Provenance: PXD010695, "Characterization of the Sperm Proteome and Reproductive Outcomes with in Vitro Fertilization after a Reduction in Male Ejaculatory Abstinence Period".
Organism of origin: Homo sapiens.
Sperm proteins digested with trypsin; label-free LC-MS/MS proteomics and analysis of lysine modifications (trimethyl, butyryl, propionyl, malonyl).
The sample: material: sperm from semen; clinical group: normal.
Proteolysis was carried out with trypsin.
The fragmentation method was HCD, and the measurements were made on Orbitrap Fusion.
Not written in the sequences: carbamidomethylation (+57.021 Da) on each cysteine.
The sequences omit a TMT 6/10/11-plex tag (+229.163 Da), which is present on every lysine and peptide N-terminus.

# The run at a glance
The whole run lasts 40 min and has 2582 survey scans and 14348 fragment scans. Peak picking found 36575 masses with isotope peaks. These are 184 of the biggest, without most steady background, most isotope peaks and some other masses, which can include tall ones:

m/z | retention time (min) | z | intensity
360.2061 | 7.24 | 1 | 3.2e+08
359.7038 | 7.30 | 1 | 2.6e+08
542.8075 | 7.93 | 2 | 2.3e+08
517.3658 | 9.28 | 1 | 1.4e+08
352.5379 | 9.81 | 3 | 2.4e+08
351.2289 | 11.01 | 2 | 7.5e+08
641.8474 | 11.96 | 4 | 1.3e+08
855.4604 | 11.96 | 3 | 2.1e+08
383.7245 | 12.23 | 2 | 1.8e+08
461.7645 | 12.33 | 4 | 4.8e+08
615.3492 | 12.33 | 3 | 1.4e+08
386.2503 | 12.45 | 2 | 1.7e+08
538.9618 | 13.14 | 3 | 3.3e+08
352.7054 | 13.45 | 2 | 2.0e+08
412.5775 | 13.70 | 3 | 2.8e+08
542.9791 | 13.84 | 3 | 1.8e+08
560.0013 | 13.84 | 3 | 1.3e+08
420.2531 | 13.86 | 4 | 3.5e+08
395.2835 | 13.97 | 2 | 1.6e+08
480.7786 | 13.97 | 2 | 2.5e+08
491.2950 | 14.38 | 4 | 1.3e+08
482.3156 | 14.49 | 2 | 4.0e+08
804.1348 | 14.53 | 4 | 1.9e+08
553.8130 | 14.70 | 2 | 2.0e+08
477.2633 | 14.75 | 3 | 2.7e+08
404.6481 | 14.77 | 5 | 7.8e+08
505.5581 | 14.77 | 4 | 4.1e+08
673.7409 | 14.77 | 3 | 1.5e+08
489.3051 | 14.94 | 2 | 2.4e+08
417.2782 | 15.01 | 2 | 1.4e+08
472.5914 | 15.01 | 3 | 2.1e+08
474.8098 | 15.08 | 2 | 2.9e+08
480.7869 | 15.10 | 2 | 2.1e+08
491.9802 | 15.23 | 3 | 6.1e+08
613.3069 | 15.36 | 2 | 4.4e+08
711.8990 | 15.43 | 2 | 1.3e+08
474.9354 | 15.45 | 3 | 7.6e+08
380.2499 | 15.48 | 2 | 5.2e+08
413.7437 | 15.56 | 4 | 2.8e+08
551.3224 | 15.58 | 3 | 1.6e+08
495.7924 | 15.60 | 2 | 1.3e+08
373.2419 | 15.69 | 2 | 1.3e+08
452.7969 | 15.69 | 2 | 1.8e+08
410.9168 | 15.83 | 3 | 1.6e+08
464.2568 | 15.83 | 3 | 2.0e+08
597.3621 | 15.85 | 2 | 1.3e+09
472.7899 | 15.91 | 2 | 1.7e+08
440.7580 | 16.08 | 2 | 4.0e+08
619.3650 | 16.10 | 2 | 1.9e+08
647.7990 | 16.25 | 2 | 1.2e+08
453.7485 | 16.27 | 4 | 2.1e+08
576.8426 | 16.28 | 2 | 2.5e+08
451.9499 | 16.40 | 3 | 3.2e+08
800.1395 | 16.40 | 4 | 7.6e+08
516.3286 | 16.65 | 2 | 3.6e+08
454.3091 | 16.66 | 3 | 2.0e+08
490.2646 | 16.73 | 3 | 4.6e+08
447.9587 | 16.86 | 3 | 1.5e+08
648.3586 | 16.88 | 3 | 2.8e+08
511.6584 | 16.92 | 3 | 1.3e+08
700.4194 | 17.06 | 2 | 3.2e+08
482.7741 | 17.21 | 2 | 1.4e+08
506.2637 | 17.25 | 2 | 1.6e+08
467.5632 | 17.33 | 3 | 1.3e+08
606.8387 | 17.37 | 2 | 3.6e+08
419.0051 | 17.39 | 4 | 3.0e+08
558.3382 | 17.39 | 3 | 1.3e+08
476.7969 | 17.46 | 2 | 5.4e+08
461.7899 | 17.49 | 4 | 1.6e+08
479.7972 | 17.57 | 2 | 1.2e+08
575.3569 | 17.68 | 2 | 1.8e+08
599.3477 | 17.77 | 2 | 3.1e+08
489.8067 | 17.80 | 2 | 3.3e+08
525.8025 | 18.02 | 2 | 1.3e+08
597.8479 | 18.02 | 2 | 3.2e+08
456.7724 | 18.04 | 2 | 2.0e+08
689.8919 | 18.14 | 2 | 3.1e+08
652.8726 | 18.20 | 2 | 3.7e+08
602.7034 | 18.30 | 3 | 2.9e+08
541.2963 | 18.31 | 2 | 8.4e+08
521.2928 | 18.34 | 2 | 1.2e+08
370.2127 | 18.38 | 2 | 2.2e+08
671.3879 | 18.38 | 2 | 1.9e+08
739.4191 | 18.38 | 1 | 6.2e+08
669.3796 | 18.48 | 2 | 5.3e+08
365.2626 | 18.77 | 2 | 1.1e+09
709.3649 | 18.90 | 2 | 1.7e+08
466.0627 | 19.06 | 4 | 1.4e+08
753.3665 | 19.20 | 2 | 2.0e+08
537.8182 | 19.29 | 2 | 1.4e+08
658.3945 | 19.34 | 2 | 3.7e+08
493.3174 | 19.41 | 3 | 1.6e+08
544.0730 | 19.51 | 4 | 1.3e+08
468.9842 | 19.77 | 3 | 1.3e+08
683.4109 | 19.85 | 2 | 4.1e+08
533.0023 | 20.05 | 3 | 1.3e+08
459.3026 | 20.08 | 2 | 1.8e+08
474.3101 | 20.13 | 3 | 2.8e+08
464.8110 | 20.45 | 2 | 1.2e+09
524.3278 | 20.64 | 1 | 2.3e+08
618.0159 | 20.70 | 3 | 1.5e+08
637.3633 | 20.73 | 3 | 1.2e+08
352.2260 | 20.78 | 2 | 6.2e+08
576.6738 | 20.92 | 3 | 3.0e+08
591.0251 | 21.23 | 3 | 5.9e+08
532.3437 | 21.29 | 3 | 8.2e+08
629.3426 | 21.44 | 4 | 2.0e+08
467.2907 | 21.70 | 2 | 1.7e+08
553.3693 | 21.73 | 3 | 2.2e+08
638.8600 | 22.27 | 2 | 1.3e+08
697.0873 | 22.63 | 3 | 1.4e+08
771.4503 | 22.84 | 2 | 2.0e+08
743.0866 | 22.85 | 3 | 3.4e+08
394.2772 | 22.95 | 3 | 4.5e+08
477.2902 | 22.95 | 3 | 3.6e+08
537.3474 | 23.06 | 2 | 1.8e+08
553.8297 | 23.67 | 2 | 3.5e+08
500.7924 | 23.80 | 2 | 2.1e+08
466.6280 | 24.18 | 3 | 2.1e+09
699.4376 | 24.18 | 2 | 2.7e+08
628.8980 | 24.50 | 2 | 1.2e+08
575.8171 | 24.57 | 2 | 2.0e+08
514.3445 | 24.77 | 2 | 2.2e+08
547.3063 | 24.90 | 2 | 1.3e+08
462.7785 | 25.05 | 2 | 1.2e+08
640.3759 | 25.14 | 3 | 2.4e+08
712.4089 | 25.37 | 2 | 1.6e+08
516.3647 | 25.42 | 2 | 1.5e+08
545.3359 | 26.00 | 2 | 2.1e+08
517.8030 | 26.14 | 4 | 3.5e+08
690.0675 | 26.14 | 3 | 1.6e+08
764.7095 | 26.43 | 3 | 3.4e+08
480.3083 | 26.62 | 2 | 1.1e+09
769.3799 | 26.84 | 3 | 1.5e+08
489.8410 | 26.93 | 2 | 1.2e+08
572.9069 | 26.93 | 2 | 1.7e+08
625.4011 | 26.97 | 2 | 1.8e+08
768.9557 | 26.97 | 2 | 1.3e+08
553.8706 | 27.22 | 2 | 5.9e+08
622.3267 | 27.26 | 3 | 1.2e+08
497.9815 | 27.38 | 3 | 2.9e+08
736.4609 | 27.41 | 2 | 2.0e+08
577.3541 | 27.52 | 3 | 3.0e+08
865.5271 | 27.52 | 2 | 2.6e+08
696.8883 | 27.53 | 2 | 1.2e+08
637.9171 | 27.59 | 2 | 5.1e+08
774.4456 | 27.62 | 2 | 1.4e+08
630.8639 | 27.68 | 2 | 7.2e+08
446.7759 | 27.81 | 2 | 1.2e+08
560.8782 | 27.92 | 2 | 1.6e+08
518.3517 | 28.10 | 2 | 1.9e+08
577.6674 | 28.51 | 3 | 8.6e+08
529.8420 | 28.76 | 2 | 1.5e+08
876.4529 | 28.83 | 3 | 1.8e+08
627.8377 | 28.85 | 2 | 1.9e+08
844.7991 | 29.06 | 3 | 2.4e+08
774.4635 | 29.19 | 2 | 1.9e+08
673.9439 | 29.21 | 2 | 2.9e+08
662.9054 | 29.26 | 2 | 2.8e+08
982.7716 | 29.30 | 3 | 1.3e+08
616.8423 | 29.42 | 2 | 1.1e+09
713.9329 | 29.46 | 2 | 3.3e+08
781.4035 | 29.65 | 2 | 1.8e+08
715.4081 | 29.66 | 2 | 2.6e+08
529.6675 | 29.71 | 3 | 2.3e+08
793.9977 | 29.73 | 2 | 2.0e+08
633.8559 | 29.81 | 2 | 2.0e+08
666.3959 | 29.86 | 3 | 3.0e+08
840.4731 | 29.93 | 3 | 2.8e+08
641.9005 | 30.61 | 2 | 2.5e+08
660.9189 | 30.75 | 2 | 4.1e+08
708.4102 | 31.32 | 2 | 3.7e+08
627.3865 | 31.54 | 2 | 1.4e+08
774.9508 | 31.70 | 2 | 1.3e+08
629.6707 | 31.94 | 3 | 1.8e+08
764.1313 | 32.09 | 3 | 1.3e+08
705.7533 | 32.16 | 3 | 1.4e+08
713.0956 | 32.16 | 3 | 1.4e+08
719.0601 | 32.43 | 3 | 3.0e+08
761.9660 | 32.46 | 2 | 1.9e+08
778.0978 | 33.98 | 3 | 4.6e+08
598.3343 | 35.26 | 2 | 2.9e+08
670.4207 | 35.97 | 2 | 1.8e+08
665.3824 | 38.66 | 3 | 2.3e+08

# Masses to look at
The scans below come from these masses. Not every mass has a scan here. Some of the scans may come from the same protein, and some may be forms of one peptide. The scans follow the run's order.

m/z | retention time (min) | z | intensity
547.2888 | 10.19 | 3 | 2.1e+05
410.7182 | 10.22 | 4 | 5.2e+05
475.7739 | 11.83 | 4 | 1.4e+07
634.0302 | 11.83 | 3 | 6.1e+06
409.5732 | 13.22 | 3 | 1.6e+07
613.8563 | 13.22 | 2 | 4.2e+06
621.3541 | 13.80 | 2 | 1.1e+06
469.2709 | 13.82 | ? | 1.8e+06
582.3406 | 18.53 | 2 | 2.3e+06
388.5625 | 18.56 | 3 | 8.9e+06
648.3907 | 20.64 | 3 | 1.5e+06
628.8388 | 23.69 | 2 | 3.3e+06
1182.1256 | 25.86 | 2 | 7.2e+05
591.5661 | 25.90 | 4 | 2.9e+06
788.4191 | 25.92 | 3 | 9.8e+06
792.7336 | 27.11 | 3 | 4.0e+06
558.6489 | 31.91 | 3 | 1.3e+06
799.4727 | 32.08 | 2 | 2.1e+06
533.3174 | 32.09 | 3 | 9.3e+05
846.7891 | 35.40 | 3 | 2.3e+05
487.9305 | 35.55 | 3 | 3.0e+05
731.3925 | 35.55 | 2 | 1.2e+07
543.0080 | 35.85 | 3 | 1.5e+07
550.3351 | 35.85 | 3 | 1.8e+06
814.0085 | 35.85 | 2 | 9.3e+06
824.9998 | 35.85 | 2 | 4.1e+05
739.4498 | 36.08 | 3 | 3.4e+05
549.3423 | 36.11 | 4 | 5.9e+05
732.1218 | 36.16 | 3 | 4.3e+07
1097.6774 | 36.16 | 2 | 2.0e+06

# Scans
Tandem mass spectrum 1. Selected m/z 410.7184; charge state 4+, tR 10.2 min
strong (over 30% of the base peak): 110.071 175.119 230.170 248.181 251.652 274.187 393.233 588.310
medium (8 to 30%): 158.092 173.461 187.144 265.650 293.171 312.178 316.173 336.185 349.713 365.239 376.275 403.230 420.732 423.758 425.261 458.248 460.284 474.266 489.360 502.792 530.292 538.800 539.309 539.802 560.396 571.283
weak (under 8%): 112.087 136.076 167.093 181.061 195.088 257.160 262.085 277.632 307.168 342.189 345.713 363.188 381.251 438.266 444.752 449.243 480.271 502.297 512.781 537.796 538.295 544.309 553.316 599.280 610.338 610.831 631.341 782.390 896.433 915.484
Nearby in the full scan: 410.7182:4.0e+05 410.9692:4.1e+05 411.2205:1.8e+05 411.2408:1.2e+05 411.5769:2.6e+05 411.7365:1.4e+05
Proposed peptides:
#1 YHTINGHNAEVR (99%)
Explained peaks: 110.071 imm. H | 112.087 imm. R-NH3 | 136.076 imm. Y | 158.092 y1-NH3 | 167.093 int GH-CO | 175.119 y1 | 195.088 int GH | 230.170 whole tag | 257.160 y2-NH3 | 265.650 b2^2+ | 274.187 y2 | 307.168 b3-H2O^2+ | 316.173 b3^2+ | 363.188 y6^2+ | 365.239 a1 | 393.233 b1 | 403.230 y3 | 420.732 b5-H2O^2+ | 449.243 b6-H2O^2+ | 458.248 b6^2+ | 474.266 y4 | 502.297 a2 | 530.292 b2 | 571.283 y5-NH3 | 588.310 y5 | 631.341 b3 | 782.390 y7 | 896.433 y8 | 915.484 b6

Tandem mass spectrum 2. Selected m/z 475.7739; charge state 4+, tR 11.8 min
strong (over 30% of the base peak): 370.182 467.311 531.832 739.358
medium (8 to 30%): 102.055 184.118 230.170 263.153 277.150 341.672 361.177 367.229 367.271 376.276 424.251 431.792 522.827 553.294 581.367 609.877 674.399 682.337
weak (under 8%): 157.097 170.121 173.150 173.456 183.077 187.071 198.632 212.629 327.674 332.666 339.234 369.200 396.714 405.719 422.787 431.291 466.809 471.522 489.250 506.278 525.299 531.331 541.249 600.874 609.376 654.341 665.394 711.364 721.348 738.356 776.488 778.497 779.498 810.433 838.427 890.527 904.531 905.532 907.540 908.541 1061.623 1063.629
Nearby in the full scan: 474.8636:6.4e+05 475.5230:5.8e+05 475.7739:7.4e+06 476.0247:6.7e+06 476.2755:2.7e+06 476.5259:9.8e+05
Proposed peptides:
#1 HGEEGVEAEKK (99%)
Explained peaks: 102.055 imm. E | 157.097 int GV | 184.118 b1^2+ | 187.071 int GE | 212.629 b2^2+ | 230.170 whole tag | 277.150 b3^2+ | 332.666 b4-H2O^2+ | 339.234 a1 | 341.672 b4^2+ | 361.177 b5-H2O^2+ | 367.229 b1 | 367.271 y2^2+ | 370.182 b5^2+ | 376.276 y1 | 422.787 y3-H2O^2+ | 424.251 b2 | 431.792 y3^2+ | 467.311 y4^2+ | 471.522 parent-NH3^4+ | 522.827 y5-H2O^2+ | 525.299 a3 | 531.832 y5^2+ | 553.294 b3 | 581.367 y6^2+ | 600.874 y7-H2O^2+ | 609.877 y7^2+ | 654.341 a4 | 665.394 y8-H2O^2+ | 674.399 y8^2+ | 682.337 b4 | 711.364 a5 | 721.348 b5-H2O | 739.358 b5 | 810.433 a6 | 838.427 b6

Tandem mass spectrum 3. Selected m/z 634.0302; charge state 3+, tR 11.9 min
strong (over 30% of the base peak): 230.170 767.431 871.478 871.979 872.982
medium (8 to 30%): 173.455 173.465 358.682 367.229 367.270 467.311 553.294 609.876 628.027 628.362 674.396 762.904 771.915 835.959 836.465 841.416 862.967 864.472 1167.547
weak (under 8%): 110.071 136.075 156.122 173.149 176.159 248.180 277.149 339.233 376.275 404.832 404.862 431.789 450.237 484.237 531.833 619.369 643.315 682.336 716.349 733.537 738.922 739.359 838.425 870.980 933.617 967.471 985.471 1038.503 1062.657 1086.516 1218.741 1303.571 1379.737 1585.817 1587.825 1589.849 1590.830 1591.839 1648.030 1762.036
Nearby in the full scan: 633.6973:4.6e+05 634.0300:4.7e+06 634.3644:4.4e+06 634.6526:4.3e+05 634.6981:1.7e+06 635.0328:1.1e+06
The same neutral mass as scan 2, at another charge and at about the same time. Shared peaks include scan 2's b6, y1, y2^2+, y3^2+, y4^2+, y5^2+, y7^2+ and y8^2+.
Proposed peptides:
#1 HGEEGVEAEKK (99%)
Explained peaks: 110.071 imm. H | 230.170 whole tag | 277.149 b3^2+ | 339.233 a1 | 367.229 b1 | 367.270 y2^2+ | 376.275 y1 | 431.789 y3^2+ | 467.311 y4^2+ | 484.237 b7^2+ | 531.833 y5^2+ | 553.294 b3 | 609.876 y7^2+ | 628.027 parent-H2O^3+ | 628.362 parent-NH3^3+ | 674.396 y8^2+ | 682.336 b4 | 733.537 y2 | 738.922 y9^2+ | 739.359 b5 | 762.904 b10^2+ | 767.431 y10^2+ | 838.425 b6 | 933.617 y4 | 967.471 b7 | 1038.503 b8 | 1062.657 y5 | 1167.547 b9 | 1218.741 y7

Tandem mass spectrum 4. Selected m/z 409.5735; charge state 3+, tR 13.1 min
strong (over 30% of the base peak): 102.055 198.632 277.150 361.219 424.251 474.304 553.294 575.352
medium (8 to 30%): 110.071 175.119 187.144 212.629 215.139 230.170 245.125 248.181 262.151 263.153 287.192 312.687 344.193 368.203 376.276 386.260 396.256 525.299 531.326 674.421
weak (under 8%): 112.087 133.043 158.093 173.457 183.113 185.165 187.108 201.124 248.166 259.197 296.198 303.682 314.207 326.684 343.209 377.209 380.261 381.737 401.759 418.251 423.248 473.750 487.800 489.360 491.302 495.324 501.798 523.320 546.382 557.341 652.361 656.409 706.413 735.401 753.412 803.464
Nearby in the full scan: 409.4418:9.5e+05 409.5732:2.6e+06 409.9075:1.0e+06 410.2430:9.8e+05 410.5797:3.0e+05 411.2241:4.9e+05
Proposed peptides:
#1 GHEVTLVSR (99%)
Explained peaks: 102.055 imm. E | 110.071 imm. H | 112.087 imm. R-NH3 | 158.093 y1-NH3 | 175.119 y1 | 183.113 int VT-H2O | 187.108 int VS | 187.144 int TL-CO | 201.124 int VT | 212.629 b2^2+ | 215.139 int TL | 230.170 whole tag | 245.125 y2-NH3 | 259.197 a1 | 262.151 y2 | 277.150 b3^2+ | 287.192 b1 | 296.198 int VTL-H2O | 314.207 int VTL | 326.684 b4^2+ | 343.209 y3-H2O | 344.193 y3-NH3 | 361.219 y3 | 368.203 b5-H2O^2+ | 377.209 b5^2+ | 396.256 a2 | 424.251 b2 | 474.304 y4 | 525.299 a3 | 553.294 b3 | 557.341 y5-H2O | 575.352 y5 | 652.361 b4 | 656.409 y6-H2O | 674.421 y6 | 735.401 b5-H2O | 753.412 b5 | 803.464 y7

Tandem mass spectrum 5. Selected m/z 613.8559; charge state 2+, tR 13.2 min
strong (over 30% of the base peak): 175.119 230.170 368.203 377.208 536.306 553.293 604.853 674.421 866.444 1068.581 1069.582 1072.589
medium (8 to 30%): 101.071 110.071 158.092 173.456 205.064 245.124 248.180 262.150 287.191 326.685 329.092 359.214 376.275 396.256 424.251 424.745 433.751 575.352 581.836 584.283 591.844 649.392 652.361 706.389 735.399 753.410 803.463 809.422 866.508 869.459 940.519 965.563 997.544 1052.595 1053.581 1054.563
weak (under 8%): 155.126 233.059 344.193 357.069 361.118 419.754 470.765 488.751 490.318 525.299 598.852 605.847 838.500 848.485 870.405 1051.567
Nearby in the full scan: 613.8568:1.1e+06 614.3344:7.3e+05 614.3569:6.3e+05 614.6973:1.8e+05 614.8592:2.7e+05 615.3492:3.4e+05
Same neutral mass as scan 4, at another charge and at about the same time. Recurring here: that scan's b4^2+, b5, b5^2+, y1, y2, y5, y6 and y7.
Proposed peptides:
#1 GHEVTLVSR (99%)
Explained peaks: 110.071 imm. H | 158.092 y1-NH3 | 175.119 y1 | 230.170 whole tag | 245.124 y2-NH3 | 262.150 y2 | 287.191 b1 | 326.685 b4^2+ | 344.193 y3-NH3 | 368.203 b5-H2O^2+ | 377.208 b5^2+ | 396.256 a2 | 424.251 b2 | 424.745 b6-H2O^2+ | 433.751 b6^2+ | 470.765 y8^2+ | 525.299 a3 | 553.293 b3 | 575.352 y5 | 604.853 parent-H2O^2+ | 652.361 b4 | 674.421 y6 | 735.399 b5-H2O | 753.410 b5 | 803.463 y7 | 848.485 b6-H2O | 940.519 y8 | 965.563 b7 | 1052.595 b8

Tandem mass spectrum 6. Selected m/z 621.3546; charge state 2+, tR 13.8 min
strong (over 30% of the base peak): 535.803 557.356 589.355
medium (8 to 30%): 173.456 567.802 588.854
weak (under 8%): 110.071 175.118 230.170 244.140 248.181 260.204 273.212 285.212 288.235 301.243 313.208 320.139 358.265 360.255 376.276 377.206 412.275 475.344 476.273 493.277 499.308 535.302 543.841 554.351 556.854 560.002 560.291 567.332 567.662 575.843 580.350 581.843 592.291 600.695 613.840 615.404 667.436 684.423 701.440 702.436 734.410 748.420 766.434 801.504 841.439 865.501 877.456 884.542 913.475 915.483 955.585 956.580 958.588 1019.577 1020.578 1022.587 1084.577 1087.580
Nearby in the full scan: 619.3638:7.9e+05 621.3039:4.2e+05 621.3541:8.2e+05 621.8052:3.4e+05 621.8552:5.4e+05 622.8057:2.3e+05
Proposed peptides:
#1 M(+15.99)VSGM(+15.99)VK (90%)
Explained peaks: 230.170 whole tag | 358.265 y1-H2O | 376.276 y1 | 377.206 b1 | 412.275 b2-CH4SO | 475.344 y2 | 476.273 b2 | 499.308 b3-CH4SO | 589.355 parent-CH4SO^2+ | 615.404 y4-CH4SO | 702.436 y5-CH4SO | 748.420 y5-H2O | 766.434 y5 | 801.504 y6-CH4SO | 865.501 y6

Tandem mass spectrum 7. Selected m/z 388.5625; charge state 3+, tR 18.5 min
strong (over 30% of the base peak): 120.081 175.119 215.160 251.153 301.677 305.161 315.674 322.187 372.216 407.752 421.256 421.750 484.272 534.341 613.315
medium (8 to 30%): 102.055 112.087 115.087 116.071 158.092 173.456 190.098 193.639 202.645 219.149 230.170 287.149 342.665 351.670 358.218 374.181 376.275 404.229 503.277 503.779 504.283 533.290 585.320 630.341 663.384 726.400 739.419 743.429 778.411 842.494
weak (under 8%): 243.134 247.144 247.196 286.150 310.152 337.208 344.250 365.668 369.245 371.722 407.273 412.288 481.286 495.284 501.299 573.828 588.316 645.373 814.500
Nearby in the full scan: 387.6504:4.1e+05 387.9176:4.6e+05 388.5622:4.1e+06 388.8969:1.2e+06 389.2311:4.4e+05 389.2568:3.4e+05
Proposed peptides:
#1 RDELVFR (99%)
Explained peaks: 102.055 imm. E | 112.087 imm. R-NH3 | 120.081 imm. F | 158.092 y1-NH3 | 175.119 y1 | 193.639 b1^2+ | 219.149 int VF-CO | 230.170 whole tag | 243.134 int EL | 247.144 int VF | 251.153 b2^2+ | 305.161 y2-NH3 | 315.674 b3^2+ | 322.187 y2 | 372.216 b4^2+ | 404.229 y3-NH3 | 421.256 y3 | 421.750 b5^2+ | 484.272 b2-NH3 | 495.284 b6^2+ | 501.299 b2 | 534.341 y4 | 613.315 b3-NH3 | 630.341 b3 | 645.373 y5-H2O | 663.384 y5 | 726.400 b4-NH3 | 743.429 b4 | 778.411 y6 | 814.500 a5 | 842.494 b5

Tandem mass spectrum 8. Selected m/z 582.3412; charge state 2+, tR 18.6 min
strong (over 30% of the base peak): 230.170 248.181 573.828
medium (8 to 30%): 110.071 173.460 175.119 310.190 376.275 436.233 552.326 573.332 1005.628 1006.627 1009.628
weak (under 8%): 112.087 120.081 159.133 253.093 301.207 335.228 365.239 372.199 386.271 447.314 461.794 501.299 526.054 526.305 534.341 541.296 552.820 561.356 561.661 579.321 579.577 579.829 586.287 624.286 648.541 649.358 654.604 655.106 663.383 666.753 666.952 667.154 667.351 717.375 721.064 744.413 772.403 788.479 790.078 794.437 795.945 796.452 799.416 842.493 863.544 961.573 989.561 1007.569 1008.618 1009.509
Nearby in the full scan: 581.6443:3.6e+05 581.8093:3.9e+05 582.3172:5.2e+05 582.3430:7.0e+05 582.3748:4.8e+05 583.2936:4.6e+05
The same neutral mass as scan 7, in a different charge state and at about the same time. Shared peaks include that scan's b2, b5, y1, y4 and y5.
Proposed peptides:
#1 RDELVFR (95%)
Explained peaks: 112.087 imm. R-NH3 | 120.081 imm. F | 175.119 y1 | 230.170 whole tag | 386.271 b1 | 501.299 b2 | 534.341 y4 | 573.332 parent-H2O^2+ | 573.828 parent-NH3^2+ | 663.383 y5 | 842.493 b5 | 961.573 a6 | 989.561 b6

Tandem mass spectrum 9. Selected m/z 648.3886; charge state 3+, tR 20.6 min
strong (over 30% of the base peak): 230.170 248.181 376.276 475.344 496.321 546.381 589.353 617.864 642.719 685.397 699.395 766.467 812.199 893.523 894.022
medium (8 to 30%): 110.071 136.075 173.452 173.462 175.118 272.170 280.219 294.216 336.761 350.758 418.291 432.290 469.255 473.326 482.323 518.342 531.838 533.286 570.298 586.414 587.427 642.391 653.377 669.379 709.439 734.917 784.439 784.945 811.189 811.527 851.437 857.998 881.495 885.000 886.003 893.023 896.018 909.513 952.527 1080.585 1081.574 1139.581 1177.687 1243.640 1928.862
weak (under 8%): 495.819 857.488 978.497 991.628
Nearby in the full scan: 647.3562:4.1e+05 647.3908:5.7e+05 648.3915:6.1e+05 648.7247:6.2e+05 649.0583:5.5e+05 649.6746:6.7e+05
Proposed peptides:
#1 KLYQADGYAVK (99%)
Explained peaks: 136.075 imm. Y | 230.170 whole tag | 294.216 b1^2+ | 350.758 b2^2+ | 376.276 y1 | 432.290 b3^2+ | 475.344 y2 | 496.321 b4^2+ | 531.838 b5^2+ | 546.381 y3 | 587.427 b1 | 589.353 b6^2+ | 617.864 b7^2+ | 642.391 parent-H2O^3+ | 642.719 parent-NH3^3+ | 699.395 b8^2+ | 709.439 y4 | 734.917 b9^2+ | 766.467 y5 | 784.439 b10^2+ | 784.945 b10^2+ isotope | 881.495 y6 | 952.527 y7 | 991.628 b4 | 1080.585 y8 | 1177.687 b6 | 1243.640 y9

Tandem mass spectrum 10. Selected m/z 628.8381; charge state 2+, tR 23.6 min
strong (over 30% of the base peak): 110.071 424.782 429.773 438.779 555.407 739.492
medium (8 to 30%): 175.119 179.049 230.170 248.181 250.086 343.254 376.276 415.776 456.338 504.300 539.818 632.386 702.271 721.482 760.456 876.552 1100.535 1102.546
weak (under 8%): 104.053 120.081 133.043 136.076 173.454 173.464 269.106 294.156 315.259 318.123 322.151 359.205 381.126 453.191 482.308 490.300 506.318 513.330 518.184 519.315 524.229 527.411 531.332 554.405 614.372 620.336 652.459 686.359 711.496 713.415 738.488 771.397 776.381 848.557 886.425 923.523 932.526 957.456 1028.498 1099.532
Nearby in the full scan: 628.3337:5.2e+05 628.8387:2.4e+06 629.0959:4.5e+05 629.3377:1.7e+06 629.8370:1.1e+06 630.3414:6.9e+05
Proposed peptides:
#1 LIVPSHMAC (99%)
Explained peaks: 104.053 imm. M | 110.071 imm. H | 133.043 imm. C(cam) | 179.049 y1 | 230.170 whole tag | 250.086 y2 | 269.106 int HM | 315.259 a1 | 322.151 int PSH | 343.254 b1 | 381.126 y3 | 429.773 b6-H2O^2+ | 438.779 b6^2+ | 453.191 int PSHM | 456.338 b2 | 504.300 b7^2+ | 518.184 y4 | 524.229 int PSHMA | 527.411 a3 | 539.818 b8^2+ | 555.407 b3 | 652.459 b4 | 702.271 y6 | 711.496 a5 | 721.482 b5-H2O | 739.492 b5 | 848.557 a6 | 876.552 b6

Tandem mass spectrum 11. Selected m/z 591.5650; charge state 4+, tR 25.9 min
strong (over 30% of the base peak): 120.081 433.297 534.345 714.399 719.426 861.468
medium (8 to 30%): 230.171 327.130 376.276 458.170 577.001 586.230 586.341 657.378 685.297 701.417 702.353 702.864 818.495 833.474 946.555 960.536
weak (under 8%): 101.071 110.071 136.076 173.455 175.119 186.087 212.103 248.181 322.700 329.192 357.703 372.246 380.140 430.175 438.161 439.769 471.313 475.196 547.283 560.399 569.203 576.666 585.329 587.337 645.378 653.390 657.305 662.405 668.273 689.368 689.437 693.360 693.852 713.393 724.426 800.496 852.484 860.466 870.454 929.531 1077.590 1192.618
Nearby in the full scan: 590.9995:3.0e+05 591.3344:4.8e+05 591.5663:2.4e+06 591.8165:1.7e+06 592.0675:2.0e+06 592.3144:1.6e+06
Proposed peptides:
#1 AAVDAGFVPNDMQVGQTGK (99%)
Explained peaks: 101.071 imm. Q | 120.081 imm. F | 186.087 int GQ | 212.103 int PN | 230.171 whole tag | 322.700 y4-H2O^2+ | 327.130 int PND | 372.246 b2 | 376.276 y1 | 433.297 y2 | 458.170 int PNDM | 471.313 b3 | 534.345 y3 | 586.230 int PNDMQ | 586.341 b4 | 645.378 y4-NH3 | 657.378 b5 | 662.405 y4 | 685.297 int PNDMQV | 693.360 y11-H2O^2+ | 693.852 y11-NH3^2+ | 701.417 y5-H2O | 714.399 b6 | 719.426 y5 | 818.495 y6 | 833.474 a7 | 861.468 b7 | 929.531 y7-NH3 | 946.555 y7 | 960.536 b8 | 1077.590 y8 | 1192.618 y9

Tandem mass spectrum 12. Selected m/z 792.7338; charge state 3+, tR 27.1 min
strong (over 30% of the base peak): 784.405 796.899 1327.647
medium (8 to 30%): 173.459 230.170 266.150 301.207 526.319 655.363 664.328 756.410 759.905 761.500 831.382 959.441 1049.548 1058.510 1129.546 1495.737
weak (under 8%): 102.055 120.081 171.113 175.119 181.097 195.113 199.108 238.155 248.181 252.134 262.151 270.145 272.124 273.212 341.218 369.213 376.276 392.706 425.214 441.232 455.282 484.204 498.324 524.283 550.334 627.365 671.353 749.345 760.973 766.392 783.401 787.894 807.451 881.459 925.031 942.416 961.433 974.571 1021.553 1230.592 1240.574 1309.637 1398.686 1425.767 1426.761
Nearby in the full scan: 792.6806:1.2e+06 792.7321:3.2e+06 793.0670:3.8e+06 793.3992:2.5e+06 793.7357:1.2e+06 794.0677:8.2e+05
Proposed peptides:
#1 APGAEEPPAPTAVQCFVYSR (99%)
Explained peaks: 102.055 imm. E | 120.081 imm. F | 171.113 int AV | 175.119 y1 | 181.097 int PT-H2O | 195.113 int PP | 199.108 int PT | 230.170 whole tag | 252.134 int APT-H2O | 262.151 y2 | 266.150 int PPA | 270.145 int APT | 273.212 a1 | 301.207 b1 | 369.213 int PTAV | 425.214 y3 | 455.282 b3 | 484.204 int PGAEE | 498.324 a4 | 524.283 y4 | 526.319 b4 | 627.365 a5 | 655.363 b5 | 664.328 y11^2+ | 671.353 y5 | 756.410 a6 | 766.392 b6-H2O | 784.405 b6 | 787.894 y14-H2O^2+ | 796.899 y14^2+ | 831.382 y6 | 881.459 b7 | 942.416 y7-NH3 | 959.441 y7 | 1021.553 a9 | 1049.548 b9 | 1058.510 y8 | 1129.546 y9 | 1230.592 y10 | 1309.637 y11-H2O | 1327.647 y11 | 1398.686 y12 | 1495.737 y13

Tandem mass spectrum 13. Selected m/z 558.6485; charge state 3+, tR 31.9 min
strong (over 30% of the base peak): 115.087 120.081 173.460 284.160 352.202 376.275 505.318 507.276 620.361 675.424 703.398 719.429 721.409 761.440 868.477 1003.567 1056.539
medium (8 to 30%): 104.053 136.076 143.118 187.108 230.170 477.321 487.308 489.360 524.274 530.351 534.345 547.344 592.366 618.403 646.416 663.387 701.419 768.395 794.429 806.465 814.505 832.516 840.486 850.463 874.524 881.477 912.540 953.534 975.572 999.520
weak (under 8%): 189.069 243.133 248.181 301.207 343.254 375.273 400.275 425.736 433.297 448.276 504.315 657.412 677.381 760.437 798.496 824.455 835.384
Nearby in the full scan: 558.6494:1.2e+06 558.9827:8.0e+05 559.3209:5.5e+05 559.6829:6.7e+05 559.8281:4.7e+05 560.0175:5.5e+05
Proposed peptides:
#1 YNITFMGLEK (99%)
Explained peaks: 104.053 imm. M | 120.081 imm. F | 136.076 imm. Y | 189.069 int MG | 230.170 whole tag | 243.133 int LE | 376.275 y1 | 487.308 y2-H2O | 505.318 y2 | 507.276 b2 | 592.366 a3 | 618.403 y3 | 620.361 b3 | 657.412 y4-H2O | 675.424 y4 | 703.398 b4-H2O | 721.409 b4 | 806.465 y5 | 840.486 a5 | 850.463 b5-H2O | 868.477 b5 | 953.534 y6 | 999.520 b6 | 1056.539 b7

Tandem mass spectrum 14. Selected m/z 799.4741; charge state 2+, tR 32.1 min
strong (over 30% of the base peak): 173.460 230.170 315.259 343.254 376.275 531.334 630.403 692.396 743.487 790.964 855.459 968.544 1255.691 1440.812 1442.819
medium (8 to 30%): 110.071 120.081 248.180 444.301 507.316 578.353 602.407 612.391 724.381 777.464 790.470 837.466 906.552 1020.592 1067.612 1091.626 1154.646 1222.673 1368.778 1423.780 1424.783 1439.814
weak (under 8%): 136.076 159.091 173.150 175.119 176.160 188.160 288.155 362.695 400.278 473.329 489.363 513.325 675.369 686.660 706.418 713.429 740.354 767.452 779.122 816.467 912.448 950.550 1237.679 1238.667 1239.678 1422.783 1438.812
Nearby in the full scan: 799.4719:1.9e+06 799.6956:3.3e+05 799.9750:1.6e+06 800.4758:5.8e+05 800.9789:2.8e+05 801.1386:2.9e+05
Proposed peptides:
#1 ITSVLYNAMK (99%)
Explained peaks: 136.076 imm. Y | 230.170 whole tag | 288.155 int TSV | 315.259 a1 | 343.254 b1 | 376.275 y1 | 444.301 b2 | 507.316 y2 | 513.325 b3-H2O | 531.334 b3 | 578.353 y3 | 602.407 a4 | 612.391 b4-H2O | 630.403 b4 | 675.369 y4-NH3 | 692.396 y4 | 743.487 b5 | 790.470 parent-H2O^2+ | 790.964 parent-NH3^2+ | 855.459 y5 | 906.552 b6 | 968.544 y6 | 1020.592 b7 | 1067.612 y7 | 1091.626 b8 | 1154.646 y8 | 1222.673 b9 | 1237.679 y9-H2O | 1238.667 y9-NH3 | 1239.678 y9-NH3 isotope | 1255.691 y9

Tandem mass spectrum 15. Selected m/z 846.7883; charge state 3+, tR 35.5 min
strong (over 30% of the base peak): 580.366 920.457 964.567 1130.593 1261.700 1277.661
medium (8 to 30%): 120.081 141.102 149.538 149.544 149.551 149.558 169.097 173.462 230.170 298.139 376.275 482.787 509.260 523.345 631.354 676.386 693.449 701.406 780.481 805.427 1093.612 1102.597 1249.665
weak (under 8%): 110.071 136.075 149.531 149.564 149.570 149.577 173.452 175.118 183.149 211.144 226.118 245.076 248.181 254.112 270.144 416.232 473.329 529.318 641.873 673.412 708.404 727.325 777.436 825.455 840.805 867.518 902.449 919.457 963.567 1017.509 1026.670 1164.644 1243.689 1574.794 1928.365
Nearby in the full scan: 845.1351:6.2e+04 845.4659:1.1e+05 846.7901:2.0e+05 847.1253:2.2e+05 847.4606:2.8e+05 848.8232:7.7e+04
Proposed peptides:
#1 GELFEDPLFPAEPSSLGFK (99%)
Explained peaks: 120.081 imm. F | 141.102 int PA-CO | 169.097 int PA | 183.149 int PL-CO | 211.144 int PL | 230.170 whole tag | 245.076 int ED | 298.139 int PAE | 376.275 y1 | 416.232 b2 | 482.787 y7^2+ | 523.345 y2 | 529.318 b3 | 580.366 y3 | 631.354 y10^2+ | 676.386 b4 | 693.449 y4 | 777.436 a5 | 780.481 y5 | 805.427 b5 | 867.518 y6 | 902.449 b6-H2O | 920.457 b6 | 964.567 y7 | 1017.509 b7 | 1093.612 y8 | 1102.597 a8 | 1130.593 b8 | 1164.644 y9 | 1243.689 y10-H2O | 1249.665 a9 | 1261.700 y10 | 1277.661 b9 | 1574.794 b12

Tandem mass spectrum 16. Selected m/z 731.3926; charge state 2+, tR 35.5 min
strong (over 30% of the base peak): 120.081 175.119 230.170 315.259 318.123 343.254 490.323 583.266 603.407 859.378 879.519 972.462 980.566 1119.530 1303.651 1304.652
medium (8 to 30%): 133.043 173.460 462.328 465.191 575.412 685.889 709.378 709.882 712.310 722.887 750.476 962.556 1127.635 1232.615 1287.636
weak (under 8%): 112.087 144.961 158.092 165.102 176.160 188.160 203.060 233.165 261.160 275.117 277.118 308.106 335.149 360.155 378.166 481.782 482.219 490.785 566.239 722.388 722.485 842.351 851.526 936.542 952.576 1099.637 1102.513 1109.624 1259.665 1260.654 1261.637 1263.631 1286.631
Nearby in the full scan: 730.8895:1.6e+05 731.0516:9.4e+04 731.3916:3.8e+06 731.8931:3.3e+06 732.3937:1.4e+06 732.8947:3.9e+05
Proposed peptides:
#1 LFIFETFCR (99%)
Explained peaks: 112.087 imm. R-NH3 | 120.081 imm. F | 133.043 imm. C(cam) | 158.092 y1-NH3 | 175.119 y1 | 230.170 whole tag | 233.165 int FI-CO | 261.160 int FI | 277.118 int FE | 308.106 int FC | 315.259 a1 | 318.123 y2-NH3 | 335.149 y2 | 343.254 b1 | 360.155 int FET-H2O | 378.166 int FET | 462.328 a2 | 465.191 y3-NH3 | 482.219 y3 | 490.323 b2 | 566.239 y4-NH3 | 575.412 a3 | 583.266 y4 | 603.407 b3 | 712.310 y5 | 722.388 parent-H2O^2+ | 722.485 a4 | 722.887 parent-H2O^2+ isotope | 750.476 b4 | 842.351 y6-NH3 | 851.526 a5 | 859.378 y6 | 879.519 b5 | 952.576 a6 | 962.556 b6-H2O | 972.462 y7 | 980.566 b6 | 1099.637 a7 | 1102.513 y8-NH3 | 1109.624 b7-H2O | 1119.530 y8 | 1127.635 b7

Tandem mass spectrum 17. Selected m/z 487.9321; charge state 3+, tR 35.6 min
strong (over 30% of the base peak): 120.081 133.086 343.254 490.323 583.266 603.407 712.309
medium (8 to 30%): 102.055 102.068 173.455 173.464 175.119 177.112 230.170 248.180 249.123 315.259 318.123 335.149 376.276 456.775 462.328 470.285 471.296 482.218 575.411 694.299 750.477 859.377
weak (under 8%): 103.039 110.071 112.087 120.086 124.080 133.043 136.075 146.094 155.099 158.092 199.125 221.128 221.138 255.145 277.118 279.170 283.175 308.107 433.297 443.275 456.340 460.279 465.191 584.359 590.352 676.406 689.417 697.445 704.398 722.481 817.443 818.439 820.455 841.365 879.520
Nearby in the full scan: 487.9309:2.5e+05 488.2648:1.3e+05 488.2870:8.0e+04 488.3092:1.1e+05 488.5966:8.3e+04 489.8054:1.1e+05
The same neutral mass as scan 16, at another charge and at about the same time. Recurring here: that scan's b4, b5, y1, y2, y3, y4, y5 and y6.
Proposed peptides:
#1 LFIFETFCR (99%)
Explained peaks: 102.055 imm. E | 112.087 imm. R-NH3 | 120.081 imm. F | 133.043 imm. C(cam) | 158.092 y1-NH3 | 175.119 y1 | 221.128 int TF-CO | 230.170 whole tag | 249.123 int TF | 277.118 int FE | 308.107 int FC | 315.259 a1 | 318.123 y2-NH3 | 335.149 y2 | 343.254 b1 | 462.328 a2 | 465.191 y3-NH3 | 482.218 y3 | 490.323 b2 | 575.411 a3 | 583.266 y4 | 603.407 b3 | 694.299 y5-H2O | 712.309 y5 | 722.481 a4 | 750.477 b4 | 841.365 y6-H2O | 859.377 y6 | 879.520 b5

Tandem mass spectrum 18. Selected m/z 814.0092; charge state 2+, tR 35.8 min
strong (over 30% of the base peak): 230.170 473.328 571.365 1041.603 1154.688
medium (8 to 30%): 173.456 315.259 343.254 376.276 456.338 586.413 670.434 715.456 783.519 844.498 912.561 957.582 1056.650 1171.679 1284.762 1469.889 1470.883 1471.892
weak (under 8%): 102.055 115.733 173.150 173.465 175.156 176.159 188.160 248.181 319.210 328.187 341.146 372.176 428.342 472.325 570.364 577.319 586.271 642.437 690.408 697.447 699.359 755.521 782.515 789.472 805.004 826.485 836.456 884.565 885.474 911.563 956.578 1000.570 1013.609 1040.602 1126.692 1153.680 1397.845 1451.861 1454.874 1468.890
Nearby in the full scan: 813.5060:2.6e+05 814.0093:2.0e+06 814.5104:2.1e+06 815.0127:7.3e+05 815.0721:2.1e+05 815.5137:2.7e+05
Proposed peptides:
#1 ILDVLEEIPK (99%)
Explained peaks: 102.055 imm. E | 230.170 whole tag | 315.259 a1 | 328.187 int LDV | 343.254 b1 | 372.176 int LEE | 376.276 y1 | 428.342 a2 | 456.338 b2 | 473.328 y2 | 571.365 b3 | 586.413 y3 | 642.437 a4 | 670.434 b4 | 697.447 y4-H2O | 715.456 y4 | 755.521 a5 | 783.519 b5 | 805.004 parent-H2O^2+ | 826.485 y5-H2O | 844.498 y5 | 884.565 a6 | 912.561 b6 | 957.582 y6 | 1013.609 a7 | 1041.603 b7 | 1056.650 y7 | 1126.692 a8 | 1154.688 b8 | 1171.679 y8 | 1284.762 y9

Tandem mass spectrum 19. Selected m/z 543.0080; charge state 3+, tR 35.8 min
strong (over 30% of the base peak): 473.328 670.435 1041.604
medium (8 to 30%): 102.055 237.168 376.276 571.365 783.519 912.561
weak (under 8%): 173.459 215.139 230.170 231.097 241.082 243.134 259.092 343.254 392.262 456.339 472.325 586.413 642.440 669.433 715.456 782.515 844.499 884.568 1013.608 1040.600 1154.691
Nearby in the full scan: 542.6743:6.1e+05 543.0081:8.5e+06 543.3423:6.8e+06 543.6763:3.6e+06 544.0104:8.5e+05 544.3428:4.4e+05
The same neutral mass as scan 18, at another charge and at about the same time. Recurring here: scan 18's b6, b7, b8, y1, y2, y3, y4 and y5.
Proposed peptides:
#1 ILDVLEEIPK (99%)
Explained peaks: 102.055 imm. E | 215.139 int LE-CO | 230.170 whole tag | 231.097 int EE-CO | 237.168 y2^2+ | 241.082 int EE-H2O | 243.134 int LE | 259.092 int EE | 343.254 b1 | 376.276 y1 | 456.339 b2 | 473.328 y2 | 571.365 b3 | 586.413 y3 | 642.440 a4 | 670.435 b4 | 715.456 y4 | 783.519 b5 | 844.499 y5 | 884.568 a6 | 912.561 b6 | 1013.608 a7 | 1041.604 b7 | 1154.691 b8

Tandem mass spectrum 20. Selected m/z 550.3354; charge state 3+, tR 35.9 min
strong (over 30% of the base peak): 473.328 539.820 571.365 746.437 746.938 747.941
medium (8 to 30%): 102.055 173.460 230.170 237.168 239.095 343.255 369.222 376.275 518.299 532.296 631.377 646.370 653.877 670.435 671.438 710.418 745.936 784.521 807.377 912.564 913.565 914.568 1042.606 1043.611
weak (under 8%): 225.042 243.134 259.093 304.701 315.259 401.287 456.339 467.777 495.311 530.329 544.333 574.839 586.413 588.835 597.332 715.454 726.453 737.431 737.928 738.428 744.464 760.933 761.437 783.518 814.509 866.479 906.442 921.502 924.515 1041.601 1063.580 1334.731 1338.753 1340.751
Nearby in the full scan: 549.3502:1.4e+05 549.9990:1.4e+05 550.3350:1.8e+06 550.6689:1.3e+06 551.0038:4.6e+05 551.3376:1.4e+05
Against scan 18, the neutral mass is about 21.98 Da heavier. The peaks in common include that scan's b2, b3, b4, b5, b6, y1, y2 and y3. Shifted by that mass: that scan's b7 to 1063.580, y4 to 737.431, y5 to 866.479.
Proposed peptides:
#1 ILDVLEEIPK and a sodium ion in place of a proton (+21.982 Da), position not fixed by the fragments (90%)
Explained peaks: 102.055 imm. E | 230.170 whole tag | 237.168 y2^2+ | 315.259 a1 | 343.255 b1 | 369.222 y4^2+ | 376.275 y1 | 456.339 b2 | 473.328 y2 | 539.820 y7^2+ | 544.333 parent-H2O^3+ | 571.365 b3 | 586.413 y3 | 597.332 y8^2+ | 653.877 y9^2+ | 670.435 b4 | 737.431 y4 | 783.518 b5 | 866.479 y5 | 912.564 b6 | 1063.580 b7

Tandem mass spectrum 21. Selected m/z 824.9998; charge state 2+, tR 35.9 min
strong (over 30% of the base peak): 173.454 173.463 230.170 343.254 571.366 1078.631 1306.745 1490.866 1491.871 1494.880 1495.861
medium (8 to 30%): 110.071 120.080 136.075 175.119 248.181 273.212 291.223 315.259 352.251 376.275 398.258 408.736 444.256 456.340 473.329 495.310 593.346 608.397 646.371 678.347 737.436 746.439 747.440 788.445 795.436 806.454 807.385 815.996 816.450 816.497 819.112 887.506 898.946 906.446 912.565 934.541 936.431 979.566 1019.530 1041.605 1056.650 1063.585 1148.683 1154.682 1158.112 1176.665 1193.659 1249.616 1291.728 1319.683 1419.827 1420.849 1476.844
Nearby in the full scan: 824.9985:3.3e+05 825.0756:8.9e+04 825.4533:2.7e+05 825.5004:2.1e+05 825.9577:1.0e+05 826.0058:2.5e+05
Same neutral mass as scan 20, at another charge and at about the same time. The peaks in common include scan 20's b1, b2, b3, b6, b7, y1, y2 and y4.
Proposed peptides:
#1 ILDVLEEIPK plus a sodium ion in place of a proton (+21.982 Da), site not determined (90%)
Explained peaks: 230.170 whole tag | 315.259 a1 | 343.254 b1 | 376.275 y1 | 456.340 b2 | 473.329 y2 | 571.366 b3 | 737.436 y4 | 815.996 parent-H2O^2+ | 816.497 parent-H2O^2+ isotope | 912.565 b6 | 979.566 y6 | 1063.585 b7 | 1078.631 y7 | 1176.665 b8 | 1193.659 y8 | 1306.745 y9

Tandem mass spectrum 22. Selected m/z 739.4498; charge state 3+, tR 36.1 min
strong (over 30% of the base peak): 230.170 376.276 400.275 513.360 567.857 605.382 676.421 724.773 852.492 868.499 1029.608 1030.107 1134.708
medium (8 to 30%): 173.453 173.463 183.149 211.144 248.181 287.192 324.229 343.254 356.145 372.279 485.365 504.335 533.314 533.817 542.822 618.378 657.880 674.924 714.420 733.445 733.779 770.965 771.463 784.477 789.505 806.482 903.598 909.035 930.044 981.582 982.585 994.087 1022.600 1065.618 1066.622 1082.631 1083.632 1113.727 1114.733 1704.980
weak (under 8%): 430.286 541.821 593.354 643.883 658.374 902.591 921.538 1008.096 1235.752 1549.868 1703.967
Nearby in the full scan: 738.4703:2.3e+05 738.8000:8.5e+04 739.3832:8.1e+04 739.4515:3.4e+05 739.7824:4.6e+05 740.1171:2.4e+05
Proposed peptides: no confident match

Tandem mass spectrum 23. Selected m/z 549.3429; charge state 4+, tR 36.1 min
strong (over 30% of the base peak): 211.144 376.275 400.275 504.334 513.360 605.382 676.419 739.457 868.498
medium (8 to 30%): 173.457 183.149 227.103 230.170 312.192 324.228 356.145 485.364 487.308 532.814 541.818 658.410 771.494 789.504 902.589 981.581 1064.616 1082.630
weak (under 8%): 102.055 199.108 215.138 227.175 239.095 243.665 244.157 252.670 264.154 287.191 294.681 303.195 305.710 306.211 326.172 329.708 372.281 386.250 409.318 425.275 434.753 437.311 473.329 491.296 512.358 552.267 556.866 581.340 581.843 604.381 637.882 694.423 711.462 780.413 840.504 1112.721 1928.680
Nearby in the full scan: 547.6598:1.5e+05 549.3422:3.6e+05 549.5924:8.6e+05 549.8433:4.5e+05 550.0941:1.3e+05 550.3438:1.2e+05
Proposed peptides:
#1 GLLPEELTPLILATQK (99%)
Explained peaks: 102.055 imm. E | 183.149 int LP-CO | 199.108 int TP | 211.144 int LP | 215.138 int LT | 227.103 int PE | 227.175 int LL | 230.170 whole tag | 244.157 y2-NH3^2+ | 252.670 y2^2+ | 287.191 b1 | 294.681 y3-NH3^2+ | 303.195 y3^2+ | 312.192 int LTP | 324.228 int LLP | 329.708 y4-H2O^2+ | 356.145 int PEE | 372.281 a2 | 376.275 y1 | 386.250 y5-H2O^2+ | 400.275 b2 | 425.275 int LTPL | 437.311 int PLIL | 485.364 a3 | 487.308 y2-NH3 | 504.334 y2 | 513.360 b3 | 556.866 y8^2+ | 605.382 y3 | 658.410 y4-H2O | 676.419 y4 | 711.462 a5 | 739.457 b5 | 771.494 y5-H2O | 789.504 y5 | 840.504 a6 | 868.498 b6 | 902.589 y6 | 981.581 b7 | 1064.616 b8-H2O | 1082.630 b8 | 1112.721 y8

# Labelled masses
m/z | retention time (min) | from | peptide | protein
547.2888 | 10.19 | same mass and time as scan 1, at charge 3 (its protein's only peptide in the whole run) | YHTINGHNAEVR | HNRNPA2B1 (rests on one peptide)
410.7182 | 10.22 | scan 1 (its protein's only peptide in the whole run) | YHTINGHNAEVR | HNRNPA2B1 (rests on one peptide)
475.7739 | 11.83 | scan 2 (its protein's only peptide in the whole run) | HGEEGVEAEKK | ARMT1 (rests on one peptide)
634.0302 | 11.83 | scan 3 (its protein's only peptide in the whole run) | HGEEGVEAEKK | ARMT1 (rests on one peptide)
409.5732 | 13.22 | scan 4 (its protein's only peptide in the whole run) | GHEVTLVSR | SDR39U1 (rests on one peptide)
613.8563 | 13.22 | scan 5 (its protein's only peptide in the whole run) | GHEVTLVSR | SDR39U1 (rests on one peptide)
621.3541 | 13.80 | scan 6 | M(+15.99)VSGM(+15.99)VK | KARS1
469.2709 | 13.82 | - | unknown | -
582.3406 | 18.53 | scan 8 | RDELVFR | HDAC11
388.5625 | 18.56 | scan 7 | RDELVFR | HDAC11
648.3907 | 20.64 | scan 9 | KLYQADGYAVK | CLUAP1
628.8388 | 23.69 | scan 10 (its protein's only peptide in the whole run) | LIVPSHMAC | LRRC37A3 (rests on one peptide)
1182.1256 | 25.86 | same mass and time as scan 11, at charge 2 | AAVDAGFVPNDMQVGQTGK | ETFA
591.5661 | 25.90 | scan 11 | AAVDAGFVPNDMQVGQTGK | ETFA
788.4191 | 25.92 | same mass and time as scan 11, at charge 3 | AAVDAGFVPNDMQVGQTGK | ETFA
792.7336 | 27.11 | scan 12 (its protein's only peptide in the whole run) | APGAEEPPAPTAVQCFVYSR | GGACT (rests on one peptide)
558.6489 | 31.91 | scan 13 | YNITFMGLEK | HDAC11
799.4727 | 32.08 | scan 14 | ITSVLYNAMK | CLUAP1
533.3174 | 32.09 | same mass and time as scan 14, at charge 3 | ITSVLYNAMK | CLUAP1
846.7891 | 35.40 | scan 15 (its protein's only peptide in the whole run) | GELFEDPLFPAEPSSLGFK | CAPN11 (rests on one peptide)
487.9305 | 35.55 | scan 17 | LFIFETFCR | EIF3E
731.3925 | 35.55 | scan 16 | LFIFETFCR | EIF3E
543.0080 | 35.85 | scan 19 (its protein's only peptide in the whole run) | ILDVLEEIPK | NDUFA5 (rests on one peptide)
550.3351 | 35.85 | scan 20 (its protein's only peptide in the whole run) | ILDVLEEIPK + a sodium ion in place of a proton (+21.982 Da) (site open) | NDUFA5 (rests on one peptide)
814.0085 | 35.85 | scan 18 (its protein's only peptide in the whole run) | ILDVLEEIPK | NDUFA5 (rests on one peptide)
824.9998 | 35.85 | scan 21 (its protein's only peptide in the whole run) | ILDVLEEIPK with a sodium ion in place of a proton (+21.982 Da) (unlocalised) | NDUFA5 (rests on one peptide)
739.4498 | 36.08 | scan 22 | unknown | -
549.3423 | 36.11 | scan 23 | GLLPEELTPLILATQK | ETFA
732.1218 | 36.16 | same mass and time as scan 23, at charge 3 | GLLPEELTPLILATQK | ETFA
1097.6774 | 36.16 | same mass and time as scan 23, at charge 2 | GLLPEELTPLILATQK | ETFA

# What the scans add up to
- Scans 7, 8 and 13: 2 peptides of Histone deacetylase 11 (HDAC11, Q96DB2). These scans cover residues 24-33 and 281-287 of its 347 residues.
- Scans 9 and 14: 2 peptides of Clusterin-associated protein 1 (CLUAP1, Q96AJ1). These scans cover residues 85-95 and 100-109 of its 413 residues.
- Scans 11 and 23: 2 peptides of Electron transfer flavoprotein subunit alpha, mitochondrial (ETFA, P13804). These scans cover residues 86-101 and 250-268 of its 333 residues.